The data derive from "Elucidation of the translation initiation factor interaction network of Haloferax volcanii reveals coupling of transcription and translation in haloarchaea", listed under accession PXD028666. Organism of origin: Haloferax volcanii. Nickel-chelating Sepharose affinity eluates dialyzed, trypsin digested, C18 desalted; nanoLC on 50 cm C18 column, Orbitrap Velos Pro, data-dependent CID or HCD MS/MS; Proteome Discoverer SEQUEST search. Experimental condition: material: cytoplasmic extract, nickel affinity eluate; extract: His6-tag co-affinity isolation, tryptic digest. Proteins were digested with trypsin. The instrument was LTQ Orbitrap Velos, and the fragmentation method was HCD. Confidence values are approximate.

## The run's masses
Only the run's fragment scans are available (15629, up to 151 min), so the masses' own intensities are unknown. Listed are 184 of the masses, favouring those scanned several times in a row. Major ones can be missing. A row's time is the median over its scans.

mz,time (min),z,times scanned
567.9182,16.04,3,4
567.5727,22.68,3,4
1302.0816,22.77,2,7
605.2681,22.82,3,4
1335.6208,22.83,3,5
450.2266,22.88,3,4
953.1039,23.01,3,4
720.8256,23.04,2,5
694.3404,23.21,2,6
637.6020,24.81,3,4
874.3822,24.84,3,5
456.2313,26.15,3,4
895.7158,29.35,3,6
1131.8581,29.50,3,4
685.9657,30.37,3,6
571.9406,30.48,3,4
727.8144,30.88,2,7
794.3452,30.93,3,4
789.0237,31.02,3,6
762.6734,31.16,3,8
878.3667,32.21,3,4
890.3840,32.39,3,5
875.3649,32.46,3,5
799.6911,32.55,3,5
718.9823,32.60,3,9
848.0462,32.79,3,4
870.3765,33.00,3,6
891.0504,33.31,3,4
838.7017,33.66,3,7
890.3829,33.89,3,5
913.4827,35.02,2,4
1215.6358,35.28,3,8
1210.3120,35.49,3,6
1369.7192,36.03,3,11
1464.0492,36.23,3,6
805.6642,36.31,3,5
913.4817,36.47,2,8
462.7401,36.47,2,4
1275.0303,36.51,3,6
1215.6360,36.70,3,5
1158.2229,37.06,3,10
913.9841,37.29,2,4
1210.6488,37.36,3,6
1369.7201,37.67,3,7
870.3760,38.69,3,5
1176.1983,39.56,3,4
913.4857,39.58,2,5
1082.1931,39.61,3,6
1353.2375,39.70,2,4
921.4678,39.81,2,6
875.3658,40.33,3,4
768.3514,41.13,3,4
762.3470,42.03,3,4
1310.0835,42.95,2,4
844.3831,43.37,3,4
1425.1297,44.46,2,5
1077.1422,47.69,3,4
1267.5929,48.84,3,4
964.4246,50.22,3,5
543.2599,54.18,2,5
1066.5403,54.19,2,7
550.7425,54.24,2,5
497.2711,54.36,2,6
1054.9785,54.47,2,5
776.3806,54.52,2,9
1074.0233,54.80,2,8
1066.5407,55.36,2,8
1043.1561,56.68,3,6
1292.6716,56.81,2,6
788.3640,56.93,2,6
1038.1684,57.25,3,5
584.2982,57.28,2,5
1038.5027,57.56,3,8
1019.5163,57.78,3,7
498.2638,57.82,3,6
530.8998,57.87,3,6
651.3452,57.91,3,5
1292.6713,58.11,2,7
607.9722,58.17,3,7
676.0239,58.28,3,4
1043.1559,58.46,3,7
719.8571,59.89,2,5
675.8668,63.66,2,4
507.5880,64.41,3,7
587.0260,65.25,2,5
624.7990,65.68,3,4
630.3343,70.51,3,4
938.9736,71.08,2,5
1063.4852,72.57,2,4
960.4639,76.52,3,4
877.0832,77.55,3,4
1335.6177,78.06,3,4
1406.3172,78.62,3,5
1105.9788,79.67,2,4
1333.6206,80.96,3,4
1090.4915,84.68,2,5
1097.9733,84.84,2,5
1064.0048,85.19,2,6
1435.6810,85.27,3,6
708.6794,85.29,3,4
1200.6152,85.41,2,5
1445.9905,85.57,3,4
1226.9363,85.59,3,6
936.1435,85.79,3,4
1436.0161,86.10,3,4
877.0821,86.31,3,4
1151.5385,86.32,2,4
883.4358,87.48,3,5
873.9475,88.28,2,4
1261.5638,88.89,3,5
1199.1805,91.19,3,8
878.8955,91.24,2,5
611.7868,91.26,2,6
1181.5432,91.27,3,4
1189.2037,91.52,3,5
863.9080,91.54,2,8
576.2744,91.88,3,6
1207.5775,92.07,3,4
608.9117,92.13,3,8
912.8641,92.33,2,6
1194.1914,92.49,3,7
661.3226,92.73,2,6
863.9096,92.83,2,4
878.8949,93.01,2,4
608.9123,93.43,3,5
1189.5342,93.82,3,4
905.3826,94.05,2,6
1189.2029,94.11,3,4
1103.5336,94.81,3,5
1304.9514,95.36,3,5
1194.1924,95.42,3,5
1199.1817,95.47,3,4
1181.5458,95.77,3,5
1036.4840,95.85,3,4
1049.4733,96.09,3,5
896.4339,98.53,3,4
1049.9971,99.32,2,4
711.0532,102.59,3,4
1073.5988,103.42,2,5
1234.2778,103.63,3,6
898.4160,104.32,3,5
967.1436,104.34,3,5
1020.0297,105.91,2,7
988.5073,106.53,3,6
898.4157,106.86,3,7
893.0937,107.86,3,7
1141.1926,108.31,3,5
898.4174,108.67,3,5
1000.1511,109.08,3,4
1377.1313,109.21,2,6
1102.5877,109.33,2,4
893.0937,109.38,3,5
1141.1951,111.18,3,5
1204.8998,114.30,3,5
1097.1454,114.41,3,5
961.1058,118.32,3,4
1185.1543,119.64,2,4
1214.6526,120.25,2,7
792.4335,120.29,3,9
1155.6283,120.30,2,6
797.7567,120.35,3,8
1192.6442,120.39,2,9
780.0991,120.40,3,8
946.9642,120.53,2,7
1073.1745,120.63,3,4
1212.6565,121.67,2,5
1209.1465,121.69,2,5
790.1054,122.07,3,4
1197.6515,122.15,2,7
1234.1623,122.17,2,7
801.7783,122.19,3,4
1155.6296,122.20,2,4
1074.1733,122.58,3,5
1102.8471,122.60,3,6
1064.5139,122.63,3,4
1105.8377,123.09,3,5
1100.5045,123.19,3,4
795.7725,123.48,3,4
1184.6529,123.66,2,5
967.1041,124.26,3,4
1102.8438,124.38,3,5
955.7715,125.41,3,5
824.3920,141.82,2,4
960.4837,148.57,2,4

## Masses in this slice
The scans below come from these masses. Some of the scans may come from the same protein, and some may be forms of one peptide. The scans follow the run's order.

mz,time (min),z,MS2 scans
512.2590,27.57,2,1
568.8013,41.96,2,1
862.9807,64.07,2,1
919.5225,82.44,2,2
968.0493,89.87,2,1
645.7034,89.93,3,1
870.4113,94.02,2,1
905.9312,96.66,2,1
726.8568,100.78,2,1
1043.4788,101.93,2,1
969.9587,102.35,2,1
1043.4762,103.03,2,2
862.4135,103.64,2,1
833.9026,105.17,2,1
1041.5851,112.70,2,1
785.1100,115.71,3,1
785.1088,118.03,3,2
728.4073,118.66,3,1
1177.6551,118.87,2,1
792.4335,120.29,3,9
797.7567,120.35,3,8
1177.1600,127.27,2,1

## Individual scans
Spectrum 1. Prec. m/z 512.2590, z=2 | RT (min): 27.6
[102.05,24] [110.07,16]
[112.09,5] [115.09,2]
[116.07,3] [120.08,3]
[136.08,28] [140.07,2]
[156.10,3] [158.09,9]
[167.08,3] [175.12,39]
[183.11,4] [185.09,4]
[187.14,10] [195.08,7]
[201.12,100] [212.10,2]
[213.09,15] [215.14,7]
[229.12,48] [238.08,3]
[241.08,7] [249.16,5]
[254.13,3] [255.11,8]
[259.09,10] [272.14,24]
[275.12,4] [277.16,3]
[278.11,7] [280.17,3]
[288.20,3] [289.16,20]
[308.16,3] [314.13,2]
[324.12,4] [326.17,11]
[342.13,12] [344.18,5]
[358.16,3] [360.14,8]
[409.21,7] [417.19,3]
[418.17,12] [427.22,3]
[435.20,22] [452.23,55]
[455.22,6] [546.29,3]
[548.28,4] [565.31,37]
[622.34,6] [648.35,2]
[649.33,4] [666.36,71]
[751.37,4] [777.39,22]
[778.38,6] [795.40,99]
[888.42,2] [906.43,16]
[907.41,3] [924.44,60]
Best match: VEETLYNR [very high]
Matched peaks: 102.05 is imm(E) | 112.09 is imm(R-NH3) | 136.08 is imm(Y) | 158.09 is y1-NH3 | 175.12 is y1 | 187.14 is int. TL-CO | 201.12 is a2 | 215.14 is int. TL | 229.12 is b2 | 241.08 is int. EE-H2O | 249.16 is int. LY-CO | 259.09 is int. EE | 272.14 is y2-NH3 | 277.16 is int. LY | 278.11 is int. YN | 289.16 is y2 | 326.17 is int. ETL-H2O | 342.13 is int. EET-H2O | 344.18 is int. ETL | 358.16 is b3 | 360.14 is int. EET | 435.20 is y3-NH3 | 452.23 is y3 | 548.28 is y4-NH3 | 565.31 is y4 | 648.35 is y5-H2O | 649.33 is y5-NH3 | 666.36 is y5 | 777.39 is y6-H2O | 795.40 is y6 | 906.43 is y7-H2O | 907.41 is y7-NH3 | 924.44 is y7

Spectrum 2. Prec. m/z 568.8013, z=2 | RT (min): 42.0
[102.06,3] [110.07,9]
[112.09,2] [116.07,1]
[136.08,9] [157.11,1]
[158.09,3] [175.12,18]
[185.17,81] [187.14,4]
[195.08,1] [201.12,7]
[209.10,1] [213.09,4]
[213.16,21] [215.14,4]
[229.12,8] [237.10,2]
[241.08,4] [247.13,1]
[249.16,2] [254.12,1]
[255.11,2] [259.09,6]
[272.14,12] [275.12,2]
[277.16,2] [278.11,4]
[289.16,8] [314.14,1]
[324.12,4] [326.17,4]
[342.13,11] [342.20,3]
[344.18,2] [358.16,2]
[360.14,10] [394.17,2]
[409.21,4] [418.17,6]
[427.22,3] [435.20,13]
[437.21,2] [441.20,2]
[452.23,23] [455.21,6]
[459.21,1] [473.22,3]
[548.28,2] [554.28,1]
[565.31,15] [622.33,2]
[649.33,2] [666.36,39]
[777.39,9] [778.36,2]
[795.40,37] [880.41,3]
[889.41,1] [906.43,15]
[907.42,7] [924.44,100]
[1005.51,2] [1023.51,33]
Against scan 1, the neutral mass is about 113.08 Da heavier. Recurring here: that scan's y1, y2, y3, y4, y5, y6 and y7. Shifted by that mass: scan 1's b2 to 342.20 (b3 here).
Best match: IVEETLYNR [very high]
Matched peaks: 102.06 is imm(E) | 112.09 is imm(R-NH3) | 136.08 is imm(Y) | 157.11 is y1-H2O | 158.09 is y1-NH3 | 175.12 is y1 | 185.17 is a2 | 187.14 is int. TL-CO | 201.12 is int. VE-CO | 213.16 is b2 | 215.14 is int. TL | 229.12 is int. VE | 241.08 is int. EE-H2O | 249.16 is int. LY-CO | 259.09 is int. EE | 272.14 is y2-NH3 | 277.16 is int. LY | 278.11 is int. YN | 289.16 is y2 | 326.17 is int. ETL-H2O | 342.13 is int. EET-H2O | 342.20 is b3 | 344.18 is int. ETL | 358.16 is int. VEE | 360.14 is int. EET | 435.20 is y3-NH3 | 452.23 is y3 | 459.21 is int. VEET | 473.22 is int. EETL | 548.28 is y4-NH3 | 554.28 is b5-H2O | 565.31 is y4 | 649.33 is y5-NH3 | 666.36 is y5 | 777.39 is y6-H2O | 795.40 is y6 | 906.43 is y7-H2O | 907.42 is y7-NH3 | 924.44 is y7 | 1023.51 is y8

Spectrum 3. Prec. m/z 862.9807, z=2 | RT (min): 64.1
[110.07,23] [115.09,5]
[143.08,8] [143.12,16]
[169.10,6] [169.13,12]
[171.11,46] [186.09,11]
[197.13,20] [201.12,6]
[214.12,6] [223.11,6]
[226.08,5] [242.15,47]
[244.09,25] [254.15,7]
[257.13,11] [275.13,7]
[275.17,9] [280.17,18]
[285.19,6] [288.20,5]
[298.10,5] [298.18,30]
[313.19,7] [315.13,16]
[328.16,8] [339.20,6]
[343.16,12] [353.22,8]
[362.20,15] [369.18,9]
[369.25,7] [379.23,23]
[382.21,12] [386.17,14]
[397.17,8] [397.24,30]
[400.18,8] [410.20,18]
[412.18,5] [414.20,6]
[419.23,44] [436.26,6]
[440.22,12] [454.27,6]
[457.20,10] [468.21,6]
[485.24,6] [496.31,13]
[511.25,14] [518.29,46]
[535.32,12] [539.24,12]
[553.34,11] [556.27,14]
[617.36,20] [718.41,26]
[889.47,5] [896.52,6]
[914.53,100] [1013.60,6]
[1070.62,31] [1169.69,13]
Best match: VAAANEVGVPVTVVGSGAK [very high]
Matched peaks: 115.09 is int. AA-CO | 143.08 is int. AA | 143.12 is a2 | 169.13 is int. VP-CO | 171.11 is b2 | 186.09 is int. AN | 197.13 is int. VP | 201.12 is y2-NH3 | 214.12 is int. AAA | 226.08 is int. NE-H2O | 242.15 is b3 | 244.09 is int. NE | 254.15 is int. GVP | 257.13 is int. AAN | 275.17 is y3 | 280.17 is int. PVT-H2O | 285.19 is a4 | 298.18 is int. PVT | 313.19 is b4 | 315.13 is int. ANE | 328.16 is int. AAAN | 343.16 is int. NEV | 353.22 is int. VGVP | 362.20 is y4 | 386.17 is int. AANE | 397.24 is int. VPVT | 400.18 is int. NEVG | 410.20 is b5-NH3 | 414.20 is int. ANEV | 419.23 is y5 | 496.31 is int. PVTVV | 518.29 is y6 | 539.24 is b6-NH3 | 553.34 is int. PVTVVG | 556.27 is b6 | 617.36 is y7 | 718.41 is y8 | 896.52 is y10-H2O | 914.53 is y10 | 1013.60 is y11 | 1070.62 is y12 | 1169.69 is y13

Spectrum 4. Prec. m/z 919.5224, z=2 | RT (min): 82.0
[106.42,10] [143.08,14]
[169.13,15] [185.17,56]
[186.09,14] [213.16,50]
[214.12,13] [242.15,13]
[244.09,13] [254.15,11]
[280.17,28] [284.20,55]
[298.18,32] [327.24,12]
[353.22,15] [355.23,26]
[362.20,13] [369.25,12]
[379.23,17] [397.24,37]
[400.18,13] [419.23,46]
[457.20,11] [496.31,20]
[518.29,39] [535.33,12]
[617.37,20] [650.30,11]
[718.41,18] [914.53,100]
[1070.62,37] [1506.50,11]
Against scan 3, this peptide measures about 113.08 Da heavier. The peaks in common include scan 3's y4, y5, y6, y7, y8, y10 and y12. Moved by the same mass: that scan's b2 to 284.20 (b3 here), b3 to 355.23 (b4 here).
Best match: LVAAANEVGVPVTVVGSGAK [very high]
Matched peaks: 143.08 is int. AA | 185.17 is a2 | 186.09 is int. AN | 213.16 is b2 | 214.12 is int. AAA | 244.09 is int. NE | 254.15 is int. GVP | 280.17 is int. PVT-H2O | 284.20 is b3 | 298.18 is int. PVT | 327.24 is a4 | 353.22 is int. VGVP | 355.23 is b4 | 362.20 is y4 | 397.24 is int. VPVT | 400.18 is int. NEVG | 419.23 is y5 | 496.31 is int. PVTVV | 518.29 is y6 | 617.37 is y7 | 718.41 is y8 | 914.53 is y10 | 1070.62 is y12

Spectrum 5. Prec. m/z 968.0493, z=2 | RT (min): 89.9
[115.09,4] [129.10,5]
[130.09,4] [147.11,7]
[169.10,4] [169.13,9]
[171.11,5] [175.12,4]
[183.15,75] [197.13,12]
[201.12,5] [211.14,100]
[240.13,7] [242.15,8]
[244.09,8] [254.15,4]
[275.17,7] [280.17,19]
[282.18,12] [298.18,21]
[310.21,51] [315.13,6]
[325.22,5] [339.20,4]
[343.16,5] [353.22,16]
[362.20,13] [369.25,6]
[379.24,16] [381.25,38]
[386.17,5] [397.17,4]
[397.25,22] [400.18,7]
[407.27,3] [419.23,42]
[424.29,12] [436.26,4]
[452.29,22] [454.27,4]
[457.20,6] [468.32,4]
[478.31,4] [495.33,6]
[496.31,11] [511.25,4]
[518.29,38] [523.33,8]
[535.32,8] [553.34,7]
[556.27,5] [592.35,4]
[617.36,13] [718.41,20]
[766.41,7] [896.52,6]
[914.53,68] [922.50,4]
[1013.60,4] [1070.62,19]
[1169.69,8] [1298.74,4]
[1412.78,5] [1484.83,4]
Relative to scan 4, the neutral mass is about 97.05 Da heavier. The peaks in common include that scan's y4, y5, y6, y7, y8, y10 and y12. Shifted by that mass: that scan's b2 to 310.21 (b3 here), b3 to 381.25 (b4 here), b4 to 452.29 (b5 here).
Best match: PLVAAANEVGVPVTVVGSGAK [very high]
Matched peaks: 129.10 is y1-H2O | 130.09 is y1-NH3 | 147.11 is y1 | 169.13 is int. VP-CO | 171.11 is int. VA | 183.15 is a2 | 197.13 is int. VP | 201.12 is y2-NH3 | 211.14 is b2 | 242.15 is int. VAA | 244.09 is int. NE | 254.15 is int. GVP | 275.17 is y3 | 280.17 is int. PVT-H2O | 298.18 is int. PVT | 310.21 is b3 | 315.13 is int. ANE | 343.16 is int. NEV | 353.22 is int. VGVP | 362.20 is y4 | 381.25 is b4 | 386.17 is int. AANE | 397.25 is int. VPVT | 400.18 is int. NEVG | 419.23 is y5 | 424.29 is a5 | 452.29 is b5 | 495.33 is a6 | 496.31 is int. PVTVV | 518.29 is y6 | 523.33 is b6 | 553.34 is int. PVTVVG | 617.36 is y7 | 718.41 is y8 | 766.41 is b8 | 896.52 is y10-H2O | 914.53 is y10 | 922.50 is b10 | 1013.60 is y11 | 1070.62 is y12 | 1169.69 is y13 | 1298.74 is y14 | 1412.78 is y15

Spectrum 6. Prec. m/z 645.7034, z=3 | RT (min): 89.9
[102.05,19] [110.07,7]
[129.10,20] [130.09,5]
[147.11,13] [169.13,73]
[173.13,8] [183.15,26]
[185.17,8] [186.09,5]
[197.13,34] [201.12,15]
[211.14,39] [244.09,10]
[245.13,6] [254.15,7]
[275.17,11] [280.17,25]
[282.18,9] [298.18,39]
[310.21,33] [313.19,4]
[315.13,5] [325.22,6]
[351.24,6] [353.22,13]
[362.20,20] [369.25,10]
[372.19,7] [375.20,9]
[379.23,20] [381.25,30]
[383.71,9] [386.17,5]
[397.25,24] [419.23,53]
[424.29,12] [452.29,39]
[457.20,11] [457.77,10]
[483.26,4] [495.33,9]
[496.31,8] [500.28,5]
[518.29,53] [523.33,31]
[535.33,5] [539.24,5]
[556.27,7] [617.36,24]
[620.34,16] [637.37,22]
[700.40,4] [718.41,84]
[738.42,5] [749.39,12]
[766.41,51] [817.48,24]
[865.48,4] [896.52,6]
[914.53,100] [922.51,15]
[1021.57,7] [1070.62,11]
Same neutral mass as scan 5, at another charge and at about the same time. The peaks in common include that scan's y3, y4, y5, y6, y7, y8, y10 and y12.
Best match: PLVAAANEVGVPVTVVGSGAK [very high]
Matched peaks: 102.05 is imm(E) | 129.10 is y1-H2O | 130.09 is y1-NH3 | 147.11 is y1 | 169.13 is int. VP-CO | 183.15 is a2 | 186.09 is int. AN | 197.13 is int. VP | 201.12 is y2-NH3 | 211.14 is b2 | 244.09 is int. NE | 254.15 is int. GVP | 275.17 is y3 | 280.17 is int. PVT-H2O | 298.18 is int. PVT | 310.21 is b3 | 315.13 is int. ANE | 353.22 is int. VGVP | 362.20 is y4 | 381.25 is b4 | 386.17 is int. AANE | 397.25 is int. VPVT | 419.23 is y5 | 424.29 is a5 | 452.29 is b5 | 457.77 is y10²⁺ | 495.33 is a6 | 496.31 is int. PVTVV | 500.28 is y6-H2O | 518.29 is y6 | 523.33 is b6 | 617.36 is y7 | 620.34 is b7-NH3 | 637.37 is b7 | 700.40 is y8-H2O | 718.41 is y8 | 738.42 is a8 | 749.39 is b8-NH3 | 766.41 is b8 | 817.48 is y9 | 865.48 is b9 | 896.52 is y10-H2O | 914.53 is y10 | 922.51 is b10 | 1021.57 is b11 | 1070.62 is y12

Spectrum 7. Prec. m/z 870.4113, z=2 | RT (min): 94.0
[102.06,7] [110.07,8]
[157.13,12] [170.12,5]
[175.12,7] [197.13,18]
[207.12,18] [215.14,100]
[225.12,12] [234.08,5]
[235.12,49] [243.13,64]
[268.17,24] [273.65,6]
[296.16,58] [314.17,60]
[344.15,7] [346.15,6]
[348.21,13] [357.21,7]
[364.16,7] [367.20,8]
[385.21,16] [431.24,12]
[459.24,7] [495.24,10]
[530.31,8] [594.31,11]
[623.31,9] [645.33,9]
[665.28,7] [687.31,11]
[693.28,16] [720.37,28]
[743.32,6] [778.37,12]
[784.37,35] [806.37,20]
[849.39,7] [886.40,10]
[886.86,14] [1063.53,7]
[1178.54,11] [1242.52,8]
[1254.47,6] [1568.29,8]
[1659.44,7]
Best match: ELAAIDDVEPHLM(+15.99)VDG [high]
Matched peaks: 102.06 is a1 | 110.07 is imm(H) | 207.12 is int. PH-CO | 215.14 is a2 | 225.12 is b2-H2O | 235.12 is int. PH | 243.13 is b2 | 296.16 is b3-H2O | 314.17 is b3 | 344.15 is int. IDD | 346.15 is int. EPH-H2O | 364.16 is int. EPH | 367.20 is b4-H2O | 385.21 is b4 | 495.24 is int. PHLM(+15.99) | 594.31 is int. PHLM(+15.99)V | 687.31 is y6 | 720.37 is y7-CH4SO | 784.37 is y7 | 1178.54 is y11-CH4SO

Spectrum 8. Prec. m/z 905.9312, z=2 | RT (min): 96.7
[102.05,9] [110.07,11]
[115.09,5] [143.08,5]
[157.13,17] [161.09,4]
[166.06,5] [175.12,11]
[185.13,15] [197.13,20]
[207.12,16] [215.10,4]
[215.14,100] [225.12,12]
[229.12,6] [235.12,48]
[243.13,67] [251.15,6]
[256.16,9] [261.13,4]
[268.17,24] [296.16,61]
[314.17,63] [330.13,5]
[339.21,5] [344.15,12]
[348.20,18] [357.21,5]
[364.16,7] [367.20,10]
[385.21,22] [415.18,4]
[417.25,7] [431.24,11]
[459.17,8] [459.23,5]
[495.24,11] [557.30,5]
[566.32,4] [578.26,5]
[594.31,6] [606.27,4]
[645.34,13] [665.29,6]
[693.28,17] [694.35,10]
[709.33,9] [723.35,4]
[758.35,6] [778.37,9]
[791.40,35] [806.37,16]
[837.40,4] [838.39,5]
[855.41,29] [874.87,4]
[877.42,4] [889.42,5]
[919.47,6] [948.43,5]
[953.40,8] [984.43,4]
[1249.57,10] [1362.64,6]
Against scan 7, this peptide measures about 71.04 Da heavier. Recurring here: that scan's b2, b3 and b4. Shifted by that mass: that scan's y6 to 758.35 (y7 here), y7 to 855.41 (y8 here).
Best match: ELAAIDDVEPHLM(+15.99)VDGA [high]
Matched peaks: 102.05 is a1 | 110.07 is imm(H) | 115.09 is int. AA-CO | 143.08 is int. AA | 157.13 is int. LA-CO | 185.13 is int. LA | 207.12 is int. PH-CO | 215.14 is a2 | 225.12 is b2-H2O | 229.12 is int. ID | 235.12 is int. PH | 243.13 is b2 | 251.15 is int. HL | 256.16 is int. LAA | 261.13 is int. LM(+15.99) | 296.16 is b3-H2O | 314.17 is b3 | 330.13 is int. DDV | 344.15 is int. IDD | 348.20 is int. PHL | 357.21 is a4 | 364.16 is int. EPH | 367.20 is b4-H2O | 385.21 is b4 | 415.18 is int. AIDD | 459.17 is int. DDVE | 495.24 is int. PHLM(+15.99) | 694.35 is y7-CH4SO | 709.33 is int. PHLM(+15.99)VD | 758.35 is y7 | 791.40 is y8-CH4SO | 837.40 is y8-H2O | 855.41 is y8 | 1249.57 is y12-CH4SO

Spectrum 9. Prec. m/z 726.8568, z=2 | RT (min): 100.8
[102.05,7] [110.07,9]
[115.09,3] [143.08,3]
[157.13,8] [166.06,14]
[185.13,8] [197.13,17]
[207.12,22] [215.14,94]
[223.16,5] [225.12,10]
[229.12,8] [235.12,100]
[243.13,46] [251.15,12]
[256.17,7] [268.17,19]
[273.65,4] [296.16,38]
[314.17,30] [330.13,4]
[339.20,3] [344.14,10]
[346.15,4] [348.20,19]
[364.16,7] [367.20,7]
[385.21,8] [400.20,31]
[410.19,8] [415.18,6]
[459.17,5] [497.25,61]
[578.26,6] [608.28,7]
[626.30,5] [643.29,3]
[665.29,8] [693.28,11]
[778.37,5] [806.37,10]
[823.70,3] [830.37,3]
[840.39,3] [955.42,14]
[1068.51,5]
Compared with scan 7, the neutral mass is about 287.11 Da lighter. Shared peaks include scan 7's b2, b3 and b4. Moved by the same mass: that scan's y6 to 400.20 (y3 here), y7 to 497.25 (y4 here).
Best match: ELAAIDDVEPHLM [very high]
Matched peaks: 102.05 is a1 | 110.07 is imm(H) | 115.09 is int. AA-CO | 143.08 is int. AA | 157.13 is int. LA-CO | 185.13 is int. LA | 207.12 is int. PH-CO | 215.14 is a2 | 223.16 is int. HL-CO | 225.12 is b2-H2O | 229.12 is int. ID | 235.12 is int. PH | 243.13 is b2 | 251.15 is int. HL | 256.17 is int. LAA | 296.16 is b3-H2O | 314.17 is b3 | 330.13 is int. DDV | 344.14 is int. IDD | 346.15 is int. EPH-H2O | 348.20 is int. PHL | 364.16 is int. EPH | 367.20 is b4-H2O | 385.21 is b4 | 400.20 is y3 | 415.18 is int. AIDD | 459.17 is int. DDVE | 497.25 is y4 | 608.28 is y5-H2O | 626.30 is y5 | 840.39 is y7 | 955.42 is y8 | 1068.51 is y9

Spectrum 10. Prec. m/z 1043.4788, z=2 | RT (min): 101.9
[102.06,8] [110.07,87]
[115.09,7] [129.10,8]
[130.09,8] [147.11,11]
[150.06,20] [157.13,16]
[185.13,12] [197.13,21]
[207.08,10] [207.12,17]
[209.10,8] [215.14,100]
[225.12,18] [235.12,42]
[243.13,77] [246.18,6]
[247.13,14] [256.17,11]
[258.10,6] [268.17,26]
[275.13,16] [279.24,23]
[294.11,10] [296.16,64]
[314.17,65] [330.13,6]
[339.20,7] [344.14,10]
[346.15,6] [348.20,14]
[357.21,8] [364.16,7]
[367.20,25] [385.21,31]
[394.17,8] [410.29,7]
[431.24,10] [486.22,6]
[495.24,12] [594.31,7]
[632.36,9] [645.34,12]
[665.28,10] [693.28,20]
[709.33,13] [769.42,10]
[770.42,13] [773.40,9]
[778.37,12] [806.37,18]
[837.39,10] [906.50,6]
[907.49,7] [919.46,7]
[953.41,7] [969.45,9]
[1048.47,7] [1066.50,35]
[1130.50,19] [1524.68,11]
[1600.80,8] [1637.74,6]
Compared with scan 8, this peptide measures about 275.10 Da heavier. Shared peaks include scan 8's b2, b3 and b4. Moved by the same mass: that scan's y8 to 1130.50 (y11 here).
Best match: ELAAIDDVEPHLM(+15.99)VDGASGM [moderate]
Matched peaks: 102.06 is a1 | 110.07 is imm(H) | 150.06 is y1 | 157.13 is int. LA-CO | 185.13 is int. LA | 207.08 is y2 | 207.12 is int. PH-CO | 215.14 is a2 | 225.12 is b2-H2O | 235.12 is int. PH | 243.13 is b2 | 256.17 is int. LAA | 294.11 is y3 | 296.16 is b3-H2O | 314.17 is b3 | 330.13 is int. DDV | 344.14 is int. IDD | 346.15 is int. EPH-H2O | 348.20 is int. PHL | 357.21 is a4 | 364.16 is int. EPH | 367.20 is b4-H2O | 385.21 is b4 | 495.24 is int. PHLM(+15.99) | 709.33 is int. PHLM(+15.99)VD | 969.45 is y10-CH4SO | 1066.50 is y11-CH4SO | 1130.50 is y11

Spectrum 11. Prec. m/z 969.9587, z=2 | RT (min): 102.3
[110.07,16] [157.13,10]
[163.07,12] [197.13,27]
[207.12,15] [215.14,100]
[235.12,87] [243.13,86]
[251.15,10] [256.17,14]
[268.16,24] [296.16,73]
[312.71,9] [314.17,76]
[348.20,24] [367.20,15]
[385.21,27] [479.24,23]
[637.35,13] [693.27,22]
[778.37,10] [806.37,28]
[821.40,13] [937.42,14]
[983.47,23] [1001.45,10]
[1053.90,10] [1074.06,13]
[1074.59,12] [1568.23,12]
Compared with scan 9, this peptide measures about 486.20 Da heavier. The peaks in common include that scan's b2, b3 and b4. Shifted by that mass: scan 9's y4 to 983.47 (y10 here).
Best match: ELAAIDDVEPHLMVDGASG [high]
Matched peaks: 110.07 is imm(H) | 163.07 is y2 | 207.12 is int. PH-CO | 215.14 is a2 | 235.12 is int. PH | 243.13 is b2 | 251.15 is int. HL | 256.17 is int. LAA | 296.16 is b3-H2O | 314.17 is b3 | 348.20 is int. PHL | 367.20 is b4-H2O | 385.21 is b4 | 479.24 is int. PHLM | 983.47 is y10

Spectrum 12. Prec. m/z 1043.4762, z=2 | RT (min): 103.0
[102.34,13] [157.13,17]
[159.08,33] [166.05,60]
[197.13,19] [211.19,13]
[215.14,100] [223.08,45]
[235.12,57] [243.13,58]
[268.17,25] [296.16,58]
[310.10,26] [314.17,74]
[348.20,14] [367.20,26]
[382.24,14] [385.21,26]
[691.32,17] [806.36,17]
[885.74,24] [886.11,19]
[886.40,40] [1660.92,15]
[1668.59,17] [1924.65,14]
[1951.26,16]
Relative to scan 8, the neutral mass is about 275.09 Da heavier. Shared peaks include that scan's b2, b3 and b4.
Best match: ELAAIDDVEPHLMVDGASGM(+15.99) [high]
Matched peaks: 159.08 is y2-CH4SO | 166.05 is y1 | 215.14 is a2 | 223.08 is y2 | 235.12 is int. PH | 243.13 is b2 | 296.16 is b3-H2O | 310.10 is y3 | 314.17 is b3 | 348.20 is int. PHL | 367.20 is b4-H2O | 385.21 is b4

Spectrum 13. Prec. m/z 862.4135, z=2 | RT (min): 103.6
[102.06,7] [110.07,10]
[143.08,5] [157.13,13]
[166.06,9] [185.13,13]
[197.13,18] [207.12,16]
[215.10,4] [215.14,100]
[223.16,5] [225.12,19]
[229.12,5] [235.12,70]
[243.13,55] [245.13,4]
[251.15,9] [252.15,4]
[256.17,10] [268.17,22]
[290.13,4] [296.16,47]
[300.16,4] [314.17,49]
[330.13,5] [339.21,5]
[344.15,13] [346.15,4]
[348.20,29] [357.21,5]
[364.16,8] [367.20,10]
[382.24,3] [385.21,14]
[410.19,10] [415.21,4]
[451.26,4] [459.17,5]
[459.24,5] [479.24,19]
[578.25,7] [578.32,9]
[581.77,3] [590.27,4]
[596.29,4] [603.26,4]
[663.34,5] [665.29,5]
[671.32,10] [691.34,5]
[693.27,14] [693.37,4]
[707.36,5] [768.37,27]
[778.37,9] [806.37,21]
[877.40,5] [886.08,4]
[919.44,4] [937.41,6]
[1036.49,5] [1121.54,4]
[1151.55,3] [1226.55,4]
Compared with scan 7, this peptide measures about 16.00 Da lighter. Shared peaks include scan 7's b2, b3 and b4. Shifted by that mass: that scan's y6 to 671.32, y7 to 768.37.
Best match: ELAAIDDVEPHLMVDG [high]
Matched peaks: 102.06 is a1 | 110.07 is imm(H) | 143.08 is int. AA | 157.13 is int. LA-CO | 185.13 is int. LA | 207.12 is int. PH-CO | 215.10 is int. DV | 215.14 is a2 | 223.16 is int. HL-CO | 225.12 is b2-H2O | 229.12 is int. ID | 235.12 is int. PH | 243.13 is b2 | 245.13 is int. LM | 251.15 is int. HL | 256.17 is int. LAA | 290.13 is y3 | 296.16 is b3-H2O | 314.17 is b3 | 344.15 is int. IDD | 348.20 is int. PHL | 357.21 is a4 | 367.20 is b4-H2O | 385.21 is b4 | 459.17 is int. DDVE | 479.24 is int. PHLM | 578.32 is int. PHLMV | 671.32 is y6 | 768.37 is y7 | 1226.55 is y11

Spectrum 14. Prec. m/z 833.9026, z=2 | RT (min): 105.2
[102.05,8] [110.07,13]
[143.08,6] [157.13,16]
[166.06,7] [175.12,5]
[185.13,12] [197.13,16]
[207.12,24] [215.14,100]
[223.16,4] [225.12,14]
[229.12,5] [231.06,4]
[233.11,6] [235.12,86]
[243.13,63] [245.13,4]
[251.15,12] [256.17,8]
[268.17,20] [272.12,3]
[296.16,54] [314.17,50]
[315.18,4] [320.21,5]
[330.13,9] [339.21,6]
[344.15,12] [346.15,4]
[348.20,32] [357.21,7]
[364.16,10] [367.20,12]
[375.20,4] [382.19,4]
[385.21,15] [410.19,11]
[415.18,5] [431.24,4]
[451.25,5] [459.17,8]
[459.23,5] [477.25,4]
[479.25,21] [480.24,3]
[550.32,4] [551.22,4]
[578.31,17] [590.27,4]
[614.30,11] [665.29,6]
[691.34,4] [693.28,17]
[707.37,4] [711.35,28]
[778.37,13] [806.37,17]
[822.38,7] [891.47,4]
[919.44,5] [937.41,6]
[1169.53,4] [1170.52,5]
Against scan 13, this peptide measures about 57.02 Da lighter. The peaks in common include scan 13's b2, b3 and b4. Moved by the same mass: that scan's y3 to 233.11 (y2 here), y6 to 614.30 (y5 here), y7 to 711.35 (y6 here).
Best match: ELAAIDDVEPHLMVD [very high]
Matched peaks: 102.05 is a1 | 110.07 is imm(H) | 143.08 is int. AA | 157.13 is int. LA-CO | 185.13 is int. LA | 207.12 is int. PH-CO | 215.14 is a2 | 223.16 is int. HL-CO | 225.12 is b2-H2O | 229.12 is int. ID | 231.06 is int. DD | 233.11 is y2 | 235.12 is int. PH | 243.13 is b2 | 245.13 is int. LM | 251.15 is int. HL | 256.17 is int. LAA | 296.16 is b3-H2O | 314.17 is b3 | 330.13 is int. DDV | 344.15 is int. IDD | 346.15 is int. EPH-H2O | 348.20 is int. PHL | 357.21 is a4 | 364.16 is int. EPH | 367.20 is b4-H2O | 382.19 is int. HLM | 385.21 is b4 | 415.18 is int. AIDD | 459.17 is int. DDVE | 459.23 is y4-H2O | 477.25 is int. EPHL | 479.25 is int. PHLM | 578.31 is int. PHLMV | 614.30 is y5 | 711.35 is y6 | 822.38 is y7-H2O

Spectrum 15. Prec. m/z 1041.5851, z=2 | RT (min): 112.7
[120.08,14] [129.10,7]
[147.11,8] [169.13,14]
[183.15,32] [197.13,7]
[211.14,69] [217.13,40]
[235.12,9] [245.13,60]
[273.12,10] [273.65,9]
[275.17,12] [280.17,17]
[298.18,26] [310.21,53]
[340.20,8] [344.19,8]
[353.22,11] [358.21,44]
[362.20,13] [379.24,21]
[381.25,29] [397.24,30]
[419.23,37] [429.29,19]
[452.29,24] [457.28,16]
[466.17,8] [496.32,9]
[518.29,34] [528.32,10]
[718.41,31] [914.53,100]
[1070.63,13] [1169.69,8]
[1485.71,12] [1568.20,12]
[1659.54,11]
Relative to scan 6, this peptide measures about 147.07 Da heavier. Recurring here: scan 6's y1, y3, y4, y5, y6, y8, y10 and y12. Moved by the same mass: scan 6's b2 to 358.21 (b3 here), b3 to 457.28 (b4 here), b4 to 528.32 (b5 here).
Best match: FPLVAAANEVGVPVTVVGSGAK [very high]
Matched peaks: 120.08 is imm(F) | 129.10 is y1-H2O | 147.11 is y1 | 169.13 is int. VP-CO | 183.15 is int. PL-CO | 197.13 is int. VP | 211.14 is int. PL | 217.13 is a2 | 245.13 is b2 | 273.12 is int. GSGA | 275.17 is y3 | 280.17 is int. PVT-H2O | 298.18 is int. PVT | 310.21 is int. PLV | 340.20 is b3-H2O | 344.19 is y4-H2O | 353.22 is int. VGVP | 358.21 is b3 | 362.20 is y4 | 381.25 is int. PLVA | 397.24 is int. VPVT | 419.23 is y5 | 429.29 is a4 | 452.29 is int. PLVAA | 457.28 is b4 | 518.29 is y6 | 528.32 is b5 | 718.41 is y8 | 914.53 is y10 | 1070.63 is y12 | 1169.69 is y13

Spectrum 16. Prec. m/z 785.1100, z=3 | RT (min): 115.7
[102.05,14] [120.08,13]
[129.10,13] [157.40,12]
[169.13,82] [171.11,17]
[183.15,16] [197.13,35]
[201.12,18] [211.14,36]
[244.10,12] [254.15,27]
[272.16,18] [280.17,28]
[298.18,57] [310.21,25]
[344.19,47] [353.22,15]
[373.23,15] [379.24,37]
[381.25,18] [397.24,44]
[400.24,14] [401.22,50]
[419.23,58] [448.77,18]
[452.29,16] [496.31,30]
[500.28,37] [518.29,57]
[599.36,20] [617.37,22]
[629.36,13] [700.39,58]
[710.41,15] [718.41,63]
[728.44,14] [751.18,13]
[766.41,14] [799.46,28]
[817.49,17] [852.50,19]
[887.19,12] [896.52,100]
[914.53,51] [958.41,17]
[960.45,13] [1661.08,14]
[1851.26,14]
Against scan 15, this peptide measures about 271.15 Da heavier. Shared peaks include scan 15's y6, y8 and y10. Moved by the same mass: that scan's b3 to 629.36 (b6 here), b4 to 728.44 (b7 here), b5 to 799.46 (b8 here).
Best match: IGTFPLVAAANEVGVPVTVVGSGAK [high]
Matched peaks: 102.05 is imm(E) | 120.08 is imm(F) | 129.10 is y1-H2O | 169.13 is int. VP-CO | 171.11 is b2 | 183.15 is int. PL-CO | 197.13 is int. VP | 201.12 is y2-NH3 | 211.14 is int. PL | 254.15 is b3-H2O | 272.16 is b3 | 280.17 is int. PVT-H2O | 298.18 is int. PVT | 310.21 is int. PLV | 344.19 is y4-H2O | 353.22 is int. VGVP | 381.25 is int. PLVA | 397.24 is int. VPVT | 400.24 is y9-H2O²⁺ | 401.22 is b4-H2O | 419.23 is b4 | 448.77 is y10-H2O²⁺ | 452.29 is int. PLVAA | 496.31 is int. PVTVV | 500.28 is y6-H2O | 518.29 is y6 | 599.36 is y7-H2O | 617.37 is y7 | 629.36 is b6 | 700.39 is y8-H2O | 710.41 is b7-H2O | 718.41 is y8 | 728.44 is b7 | 799.46 is b8 | 817.49 is y9 | 852.50 is b9-H2O | 896.52 is y10-H2O | 914.53 is y10

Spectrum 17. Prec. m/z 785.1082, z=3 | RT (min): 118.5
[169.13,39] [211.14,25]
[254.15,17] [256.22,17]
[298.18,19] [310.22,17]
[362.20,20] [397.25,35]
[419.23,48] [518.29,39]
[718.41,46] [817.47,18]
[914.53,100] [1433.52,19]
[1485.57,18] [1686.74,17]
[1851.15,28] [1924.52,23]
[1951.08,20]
The same precursor as scan 16, but 3 min later. Shared peaks include that scan's b4, y6, y8 and y10.
Best match: IGTFPLVAAANEVGVPVTVVGSGAK [high]
Matched peaks: 211.14 is int. PL | 254.15 is b3-H2O | 362.20 is y4 | 419.23 is b4 | 518.29 is y6 | 718.41 is y8 | 817.47 is y9 | 914.53 is y10

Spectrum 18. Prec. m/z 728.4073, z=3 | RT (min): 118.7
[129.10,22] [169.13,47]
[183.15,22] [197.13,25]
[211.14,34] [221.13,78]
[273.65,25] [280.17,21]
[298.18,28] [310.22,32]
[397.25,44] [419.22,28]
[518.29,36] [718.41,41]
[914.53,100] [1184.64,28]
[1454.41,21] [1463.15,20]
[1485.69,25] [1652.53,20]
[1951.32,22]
Relative to scan 15, this peptide measures about 101.04 Da heavier. Shared peaks include scan 15's y5, y6, y8 and y10.
Best match: TFPLVAAANEVGVPVTVVGSGAK [low]
Matched peaks: 129.10 is y1-H2O | 221.13 is a2 | 280.17 is int. PVT-H2O | 298.18 is int. PVT | 397.25 is int. VPVT | 419.22 is y5 | 518.29 is y6 | 718.41 is y8 | 914.53 is y10

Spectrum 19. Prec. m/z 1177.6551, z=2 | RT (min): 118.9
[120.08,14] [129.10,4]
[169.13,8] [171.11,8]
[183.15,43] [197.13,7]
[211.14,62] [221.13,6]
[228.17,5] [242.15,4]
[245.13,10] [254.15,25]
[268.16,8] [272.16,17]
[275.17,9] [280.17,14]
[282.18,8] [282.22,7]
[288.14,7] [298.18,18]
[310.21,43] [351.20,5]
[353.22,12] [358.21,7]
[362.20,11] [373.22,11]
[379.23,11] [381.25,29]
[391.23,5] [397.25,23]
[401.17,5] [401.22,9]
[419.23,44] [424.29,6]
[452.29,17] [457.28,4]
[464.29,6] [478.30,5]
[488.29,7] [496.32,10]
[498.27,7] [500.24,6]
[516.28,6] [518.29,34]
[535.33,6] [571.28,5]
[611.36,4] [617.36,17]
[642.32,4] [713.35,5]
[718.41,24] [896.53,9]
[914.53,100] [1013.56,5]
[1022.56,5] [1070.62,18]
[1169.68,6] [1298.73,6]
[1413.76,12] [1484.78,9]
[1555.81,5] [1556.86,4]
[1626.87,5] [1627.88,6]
Against scan 16, this peptide measures about 0.99 Da heavier. Recurring here: that scan's b2, b3, b4, y6, y7, y8 and y10.
Best match: IGTFPLVAAAN(+0.98)EVGVPVTVVGSGAK [very high]
Matched peaks: 120.08 is imm(F) | 129.10 is y1-H2O | 169.13 is int. VP-CO | 171.11 is b2 | 183.15 is int. PL-CO | 197.13 is int. VP | 211.14 is int. PL | 242.15 is int. VAA | 245.13 is int. FP | 254.15 is b3-H2O | 272.16 is b3 | 275.17 is y3 | 280.17 is int. PVT-H2O | 298.18 is int. PVT | 310.21 is int. PLV | 353.22 is int. VGVP | 358.21 is int. FPL | 362.20 is y4 | 381.25 is int. PLVA | 391.23 is a4 | 397.25 is int. VPVT | 401.17 is int. N(+0.98)EVG | 401.22 is b4-H2O | 419.23 is b4 | 452.29 is int. PLVAA | 457.28 is int. FPLV | 488.29 is a5 | 496.32 is int. PVTVV | 498.27 is b5-H2O | 516.28 is b5 | 518.29 is y6 | 611.36 is b6-H2O | 617.36 is y7 | 718.41 is y8 | 896.53 is y10-H2O | 914.53 is y10 | 1070.62 is y12 | 1169.68 is y13 | 1298.73 is y14 | 1413.76 is y15 | 1484.78 is y16 | 1555.81 is y17 | 1626.87 is y18 | 1627.88 is y18 13C

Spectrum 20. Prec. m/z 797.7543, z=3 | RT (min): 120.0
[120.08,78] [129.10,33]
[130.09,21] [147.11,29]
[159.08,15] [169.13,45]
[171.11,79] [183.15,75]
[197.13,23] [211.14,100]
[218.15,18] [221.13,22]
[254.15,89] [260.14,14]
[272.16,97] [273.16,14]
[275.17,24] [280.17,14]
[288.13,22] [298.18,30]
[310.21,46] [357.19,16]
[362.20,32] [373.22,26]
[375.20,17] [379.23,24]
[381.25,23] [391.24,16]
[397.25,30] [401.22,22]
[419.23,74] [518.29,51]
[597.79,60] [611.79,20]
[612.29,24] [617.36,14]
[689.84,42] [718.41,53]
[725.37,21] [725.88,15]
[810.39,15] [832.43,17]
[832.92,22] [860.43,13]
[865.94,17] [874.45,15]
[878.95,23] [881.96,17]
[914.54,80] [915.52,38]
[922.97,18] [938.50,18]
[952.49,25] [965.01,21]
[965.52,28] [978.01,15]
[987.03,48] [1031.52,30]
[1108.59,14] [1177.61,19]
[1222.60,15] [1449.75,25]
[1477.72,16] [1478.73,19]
Against scan 16, the neutral mass is about 37.93 Da heavier. Recurring here: scan 16's b2, b3, b4, y6, y7, y8 and y10.
Best match: IGTFPLVAAANEVGVPVTVVGSGAK and a calcium ion in place of two protons (+37.947 Da), position not fixed by the fragments [high]
Matched peaks: 120.08 is imm(F) | 129.10 is y1-H2O | 130.09 is y1-NH3 | 147.11 is y1 | 159.08 is int. GT | 169.13 is int. VP-CO | 171.11 is b2 | 183.15 is int. PL-CO | 197.13 is int. VP | 211.14 is int. PL | 218.15 is y2 | 254.15 is b3-H2O | 272.16 is b3 | 275.17 is y3 | 280.17 is int. PVT-H2O | 298.18 is int. PVT | 310.21 is int. PLV | 362.20 is y4 | 381.25 is int. PLVA | 391.24 is a4 | 397.25 is int. VPVT | 401.22 is b4-H2O | 419.23 is b4 | 518.29 is y6 | 617.36 is y7 | 718.41 is y8 | 832.43 is y18²⁺ | 881.96 is y19²⁺ | 914.54 is y10 | 938.50 is y20²⁺ | 978.01 is y21-H2O²⁺ | 987.03 is y21²⁺ | 1222.60 is b12 | 1449.75 is a15 | 1477.72 is b15 | 1478.73 is b15 13C

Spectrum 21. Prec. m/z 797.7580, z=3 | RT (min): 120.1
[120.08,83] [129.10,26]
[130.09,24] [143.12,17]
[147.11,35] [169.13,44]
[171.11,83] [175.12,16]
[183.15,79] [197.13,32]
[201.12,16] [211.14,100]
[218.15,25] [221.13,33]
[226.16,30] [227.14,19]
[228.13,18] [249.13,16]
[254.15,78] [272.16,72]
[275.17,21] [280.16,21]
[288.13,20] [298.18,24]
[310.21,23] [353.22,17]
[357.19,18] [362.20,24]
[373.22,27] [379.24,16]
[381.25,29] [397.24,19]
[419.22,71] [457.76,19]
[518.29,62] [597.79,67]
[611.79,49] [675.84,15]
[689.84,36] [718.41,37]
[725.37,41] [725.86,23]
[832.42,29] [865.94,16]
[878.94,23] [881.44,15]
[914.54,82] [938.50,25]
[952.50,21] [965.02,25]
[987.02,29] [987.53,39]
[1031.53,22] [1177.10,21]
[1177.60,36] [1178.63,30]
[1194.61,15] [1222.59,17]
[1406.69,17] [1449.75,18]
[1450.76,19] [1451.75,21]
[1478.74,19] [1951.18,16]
The same precursor as scan 20 and at about the same time. The peaks in common include scan 20's y3, y4, y6, y8, y10, y18²⁺, y20²⁺ and y21²⁺.
Best match: IGTFPLVAAANEVGVPVTVVGSGAK and a calcium ion in place of two protons (+37.947 Da), position not fixed by the fragments [high]
Matched peaks: 120.08 is imm(F) | 129.10 is y1-H2O | 130.09 is y1-NH3 | 143.12 is a2 | 147.11 is y1 | 169.13 is int. VP-CO | 171.11 is b2 | 183.15 is int. PL-CO | 197.13 is int. VP | 201.12 is y2-NH3 | 211.14 is int. PL | 218.15 is y2 | 221.13 is int. TF-CO | 249.13 is int. TF | 254.15 is b3-H2O | 272.16 is b3 | 275.17 is y3 | 280.16 is int. PVT-H2O | 298.18 is int. PVT | 310.21 is int. PLV | 353.22 is int. VGVP | 362.20 is y4 | 381.25 is int. PLVA | 397.24 is int. VPVT | 419.22 is b4 | 457.76 is y10²⁺ | 518.29 is y6 | 718.41 is y8 | 725.86 is y15²⁺ | 832.42 is y18²⁺ | 914.54 is y10 | 938.50 is y20²⁺ | 987.02 is y21²⁺ | 987.53 is y21²⁺ 13C | 1222.59 is b12

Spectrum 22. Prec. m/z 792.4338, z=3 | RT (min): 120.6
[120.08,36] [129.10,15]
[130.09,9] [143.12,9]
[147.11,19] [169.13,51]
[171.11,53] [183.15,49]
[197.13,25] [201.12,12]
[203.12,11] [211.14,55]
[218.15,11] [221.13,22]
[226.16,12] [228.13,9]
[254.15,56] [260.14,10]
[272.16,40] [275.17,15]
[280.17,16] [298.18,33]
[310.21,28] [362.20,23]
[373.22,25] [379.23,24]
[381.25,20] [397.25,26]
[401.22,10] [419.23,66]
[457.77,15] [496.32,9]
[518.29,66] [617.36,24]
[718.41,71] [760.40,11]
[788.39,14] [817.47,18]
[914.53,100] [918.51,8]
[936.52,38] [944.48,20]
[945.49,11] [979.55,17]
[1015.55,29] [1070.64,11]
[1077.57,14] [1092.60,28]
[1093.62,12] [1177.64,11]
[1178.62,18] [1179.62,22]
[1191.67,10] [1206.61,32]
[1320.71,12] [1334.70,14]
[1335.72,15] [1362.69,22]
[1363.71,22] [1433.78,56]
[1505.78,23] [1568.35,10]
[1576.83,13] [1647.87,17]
Against scan 16, this peptide measures about 21.97 Da heavier. The peaks in common include that scan's b2, b3, b4, y6, y7, y8, y9 and y10.
Best match: IGTFPLVAAANEVGVPVTVVGSGAK with a sodium ion in place of a proton (+21.982 Da); the site is not settled [high]
Matched peaks: 120.08 is imm(F) | 129.10 is y1-H2O | 130.09 is y1-NH3 | 143.12 is a2 | 147.11 is y1 | 169.13 is int. VP-CO | 171.11 is b2 | 183.15 is int. PL-CO | 197.13 is int. VP | 201.12 is y2-NH3 | 211.14 is int. PL | 218.15 is y2 | 254.15 is b3-H2O | 272.16 is b3 | 275.17 is y3 | 280.17 is int. PVT-H2O | 298.18 is int. PVT | 310.21 is int. PLV | 362.20 is y4 | 381.25 is int. PLVA | 397.25 is int. VPVT | 401.22 is b4-H2O | 419.23 is b4 | 457.77 is y10²⁺ | 496.32 is int. PVTVV | 518.29 is y6 | 617.36 is y7 | 718.41 is y8 | 817.47 is y9 | 914.53 is y10 | 1178.62 is a12 | 1179.62 is a12 13C | 1206.61 is b12 | 1320.71 is y14 | 1334.70 is a14 | 1362.69 is b14 | 1505.78 is y16 | 1576.83 is y17 | 1647.87 is y18

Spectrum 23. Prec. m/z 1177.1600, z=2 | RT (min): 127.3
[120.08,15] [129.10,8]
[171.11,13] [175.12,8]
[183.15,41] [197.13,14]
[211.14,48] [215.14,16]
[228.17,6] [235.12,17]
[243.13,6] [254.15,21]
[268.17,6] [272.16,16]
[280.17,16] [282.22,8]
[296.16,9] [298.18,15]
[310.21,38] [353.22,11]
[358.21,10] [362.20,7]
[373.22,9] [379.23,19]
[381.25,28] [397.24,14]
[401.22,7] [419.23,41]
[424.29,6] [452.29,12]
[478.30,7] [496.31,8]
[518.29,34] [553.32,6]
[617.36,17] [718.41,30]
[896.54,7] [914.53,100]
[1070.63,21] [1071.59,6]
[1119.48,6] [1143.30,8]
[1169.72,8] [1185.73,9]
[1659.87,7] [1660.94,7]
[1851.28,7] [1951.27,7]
Same neutral mass as scan 17, at another charge, but 9 min later. The peaks in common include that scan's b4, y4, y6, y8 and y10.
Best match: IGTFPLVAAANEVGVPVTVVGSGAK [high]
Matched peaks: 120.08 is imm(F) | 129.10 is y1-H2O | 171.11 is b2 | 183.15 is int. PL-CO | 197.13 is int. VP | 211.14 is int. PL | 254.15 is b3-H2O | 272.16 is b3 | 280.17 is int. PVT-H2O | 298.18 is int. PVT | 310.21 is int. PLV | 353.22 is int. VGVP | 358.21 is int. FPL | 362.20 is y4 | 381.25 is int. PLVA | 397.24 is int. VPVT | 401.22 is b4-H2O | 419.23 is b4 | 496.31 is int. PVTVV | 518.29 is y6 | 617.36 is y7 | 718.41 is y8 | 914.53 is y10 | 1070.63 is y12

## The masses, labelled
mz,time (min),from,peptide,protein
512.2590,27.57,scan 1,VEETLYNR,Translation initiation factor eIF-2B (A0A6C0UW22)
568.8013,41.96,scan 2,IVEETLYNR,Translation initiation factor eIF-2B (A0A6C0UW22)
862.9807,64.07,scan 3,VAAANEVGVPVTVVGSGAK,Translation initiation factor eIF-2B (A0A6C0UW22)
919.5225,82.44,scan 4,LVAAANEVGVPVTVVGSGAK,Translation initiation factor eIF-2B (A0A6C0UW22)
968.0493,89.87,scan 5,PLVAAANEVGVPVTVVGSGAK,Translation initiation factor eIF-2B (A0A6C0UW22)
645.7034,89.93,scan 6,PLVAAANEVGVPVTVVGSGAK,Translation initiation factor eIF-2B (A0A6C0UW22)
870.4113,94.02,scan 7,ELAAIDDVEPHLM(+15.99)VDG,Translation initiation factor eIF-2B (A0A6C0UW22)
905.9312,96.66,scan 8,ELAAIDDVEPHLM(+15.99)VDGA,Translation initiation factor eIF-2B (A0A6C0UW22)
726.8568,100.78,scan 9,ELAAIDDVEPHLM,Translation initiation factor eIF-2B (A0A6C0UW22)
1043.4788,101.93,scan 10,ELAAIDDVEPHLM(+15.99)VDGASGM (uncertain),"Translation initiation factor eIF-2B (A0A6C0UW22), if the peptide is right"
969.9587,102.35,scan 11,ELAAIDDVEPHLMVDGASG,Translation initiation factor eIF-2B (A0A6C0UW22)
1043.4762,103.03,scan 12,ELAAIDDVEPHLMVDGASGM(+15.99),Translation initiation factor eIF-2B (A0A6C0UW22)
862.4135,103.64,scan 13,ELAAIDDVEPHLMVDG,Translation initiation factor eIF-2B (A0A6C0UW22)
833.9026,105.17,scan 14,ELAAIDDVEPHLMVD,Translation initiation factor eIF-2B (A0A6C0UW22)
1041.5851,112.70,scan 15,FPLVAAANEVGVPVTVVGSGAK,Translation initiation factor eIF-2B (A0A6C0UW22)
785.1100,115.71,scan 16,IGTFPLVAAANEVGVPVTVVGSGAK,Translation initiation factor eIF-2B (A0A6C0UW22)
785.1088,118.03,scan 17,IGTFPLVAAANEVGVPVTVVGSGAK,Translation initiation factor eIF-2B (A0A6C0UW22)
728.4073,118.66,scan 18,TFPLVAAANEVGVPVTVVGSGAK (uncertain),"Translation initiation factor eIF-2B (A0A6C0UW22), if the peptide is right"
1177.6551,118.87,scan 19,IGTFPLVAAAN(+0.98)EVGVPVTVVGSGAK,Translation initiation factor eIF-2B (A0A6C0UW22)
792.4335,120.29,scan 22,IGTFPLVAAANEVGVPVTVVGSGAK + a sodium ion in place of a proton (+21.982 Da) (site open),Translation initiation factor eIF-2B (A0A6C0UW22)
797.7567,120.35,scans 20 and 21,"IGTFPLVAAANEVGVPVTVVGSGAK plus a calcium ion in place of two protons (+37.947 Da), site not determined",Translation initiation factor eIF-2B (A0A6C0UW22)
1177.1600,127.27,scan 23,IGTFPLVAAANEVGVPVTVVGSGAK,Translation initiation factor eIF-2B (A0A6C0UW22)

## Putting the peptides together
- Scans 1, 2, 3, 4, 5, 6, 7, 8, 9, 11, 12, 13, 14, 15, 16, 17, 19, 20, 21, 22 and 23: 13 peptides of Translation initiation factor eIF-2B (FQA18_04565, A0A6C0UW22). These scans cover residues 162-181 and 196-229 of its 282 residues. Scans 10 and 18 may belong here too.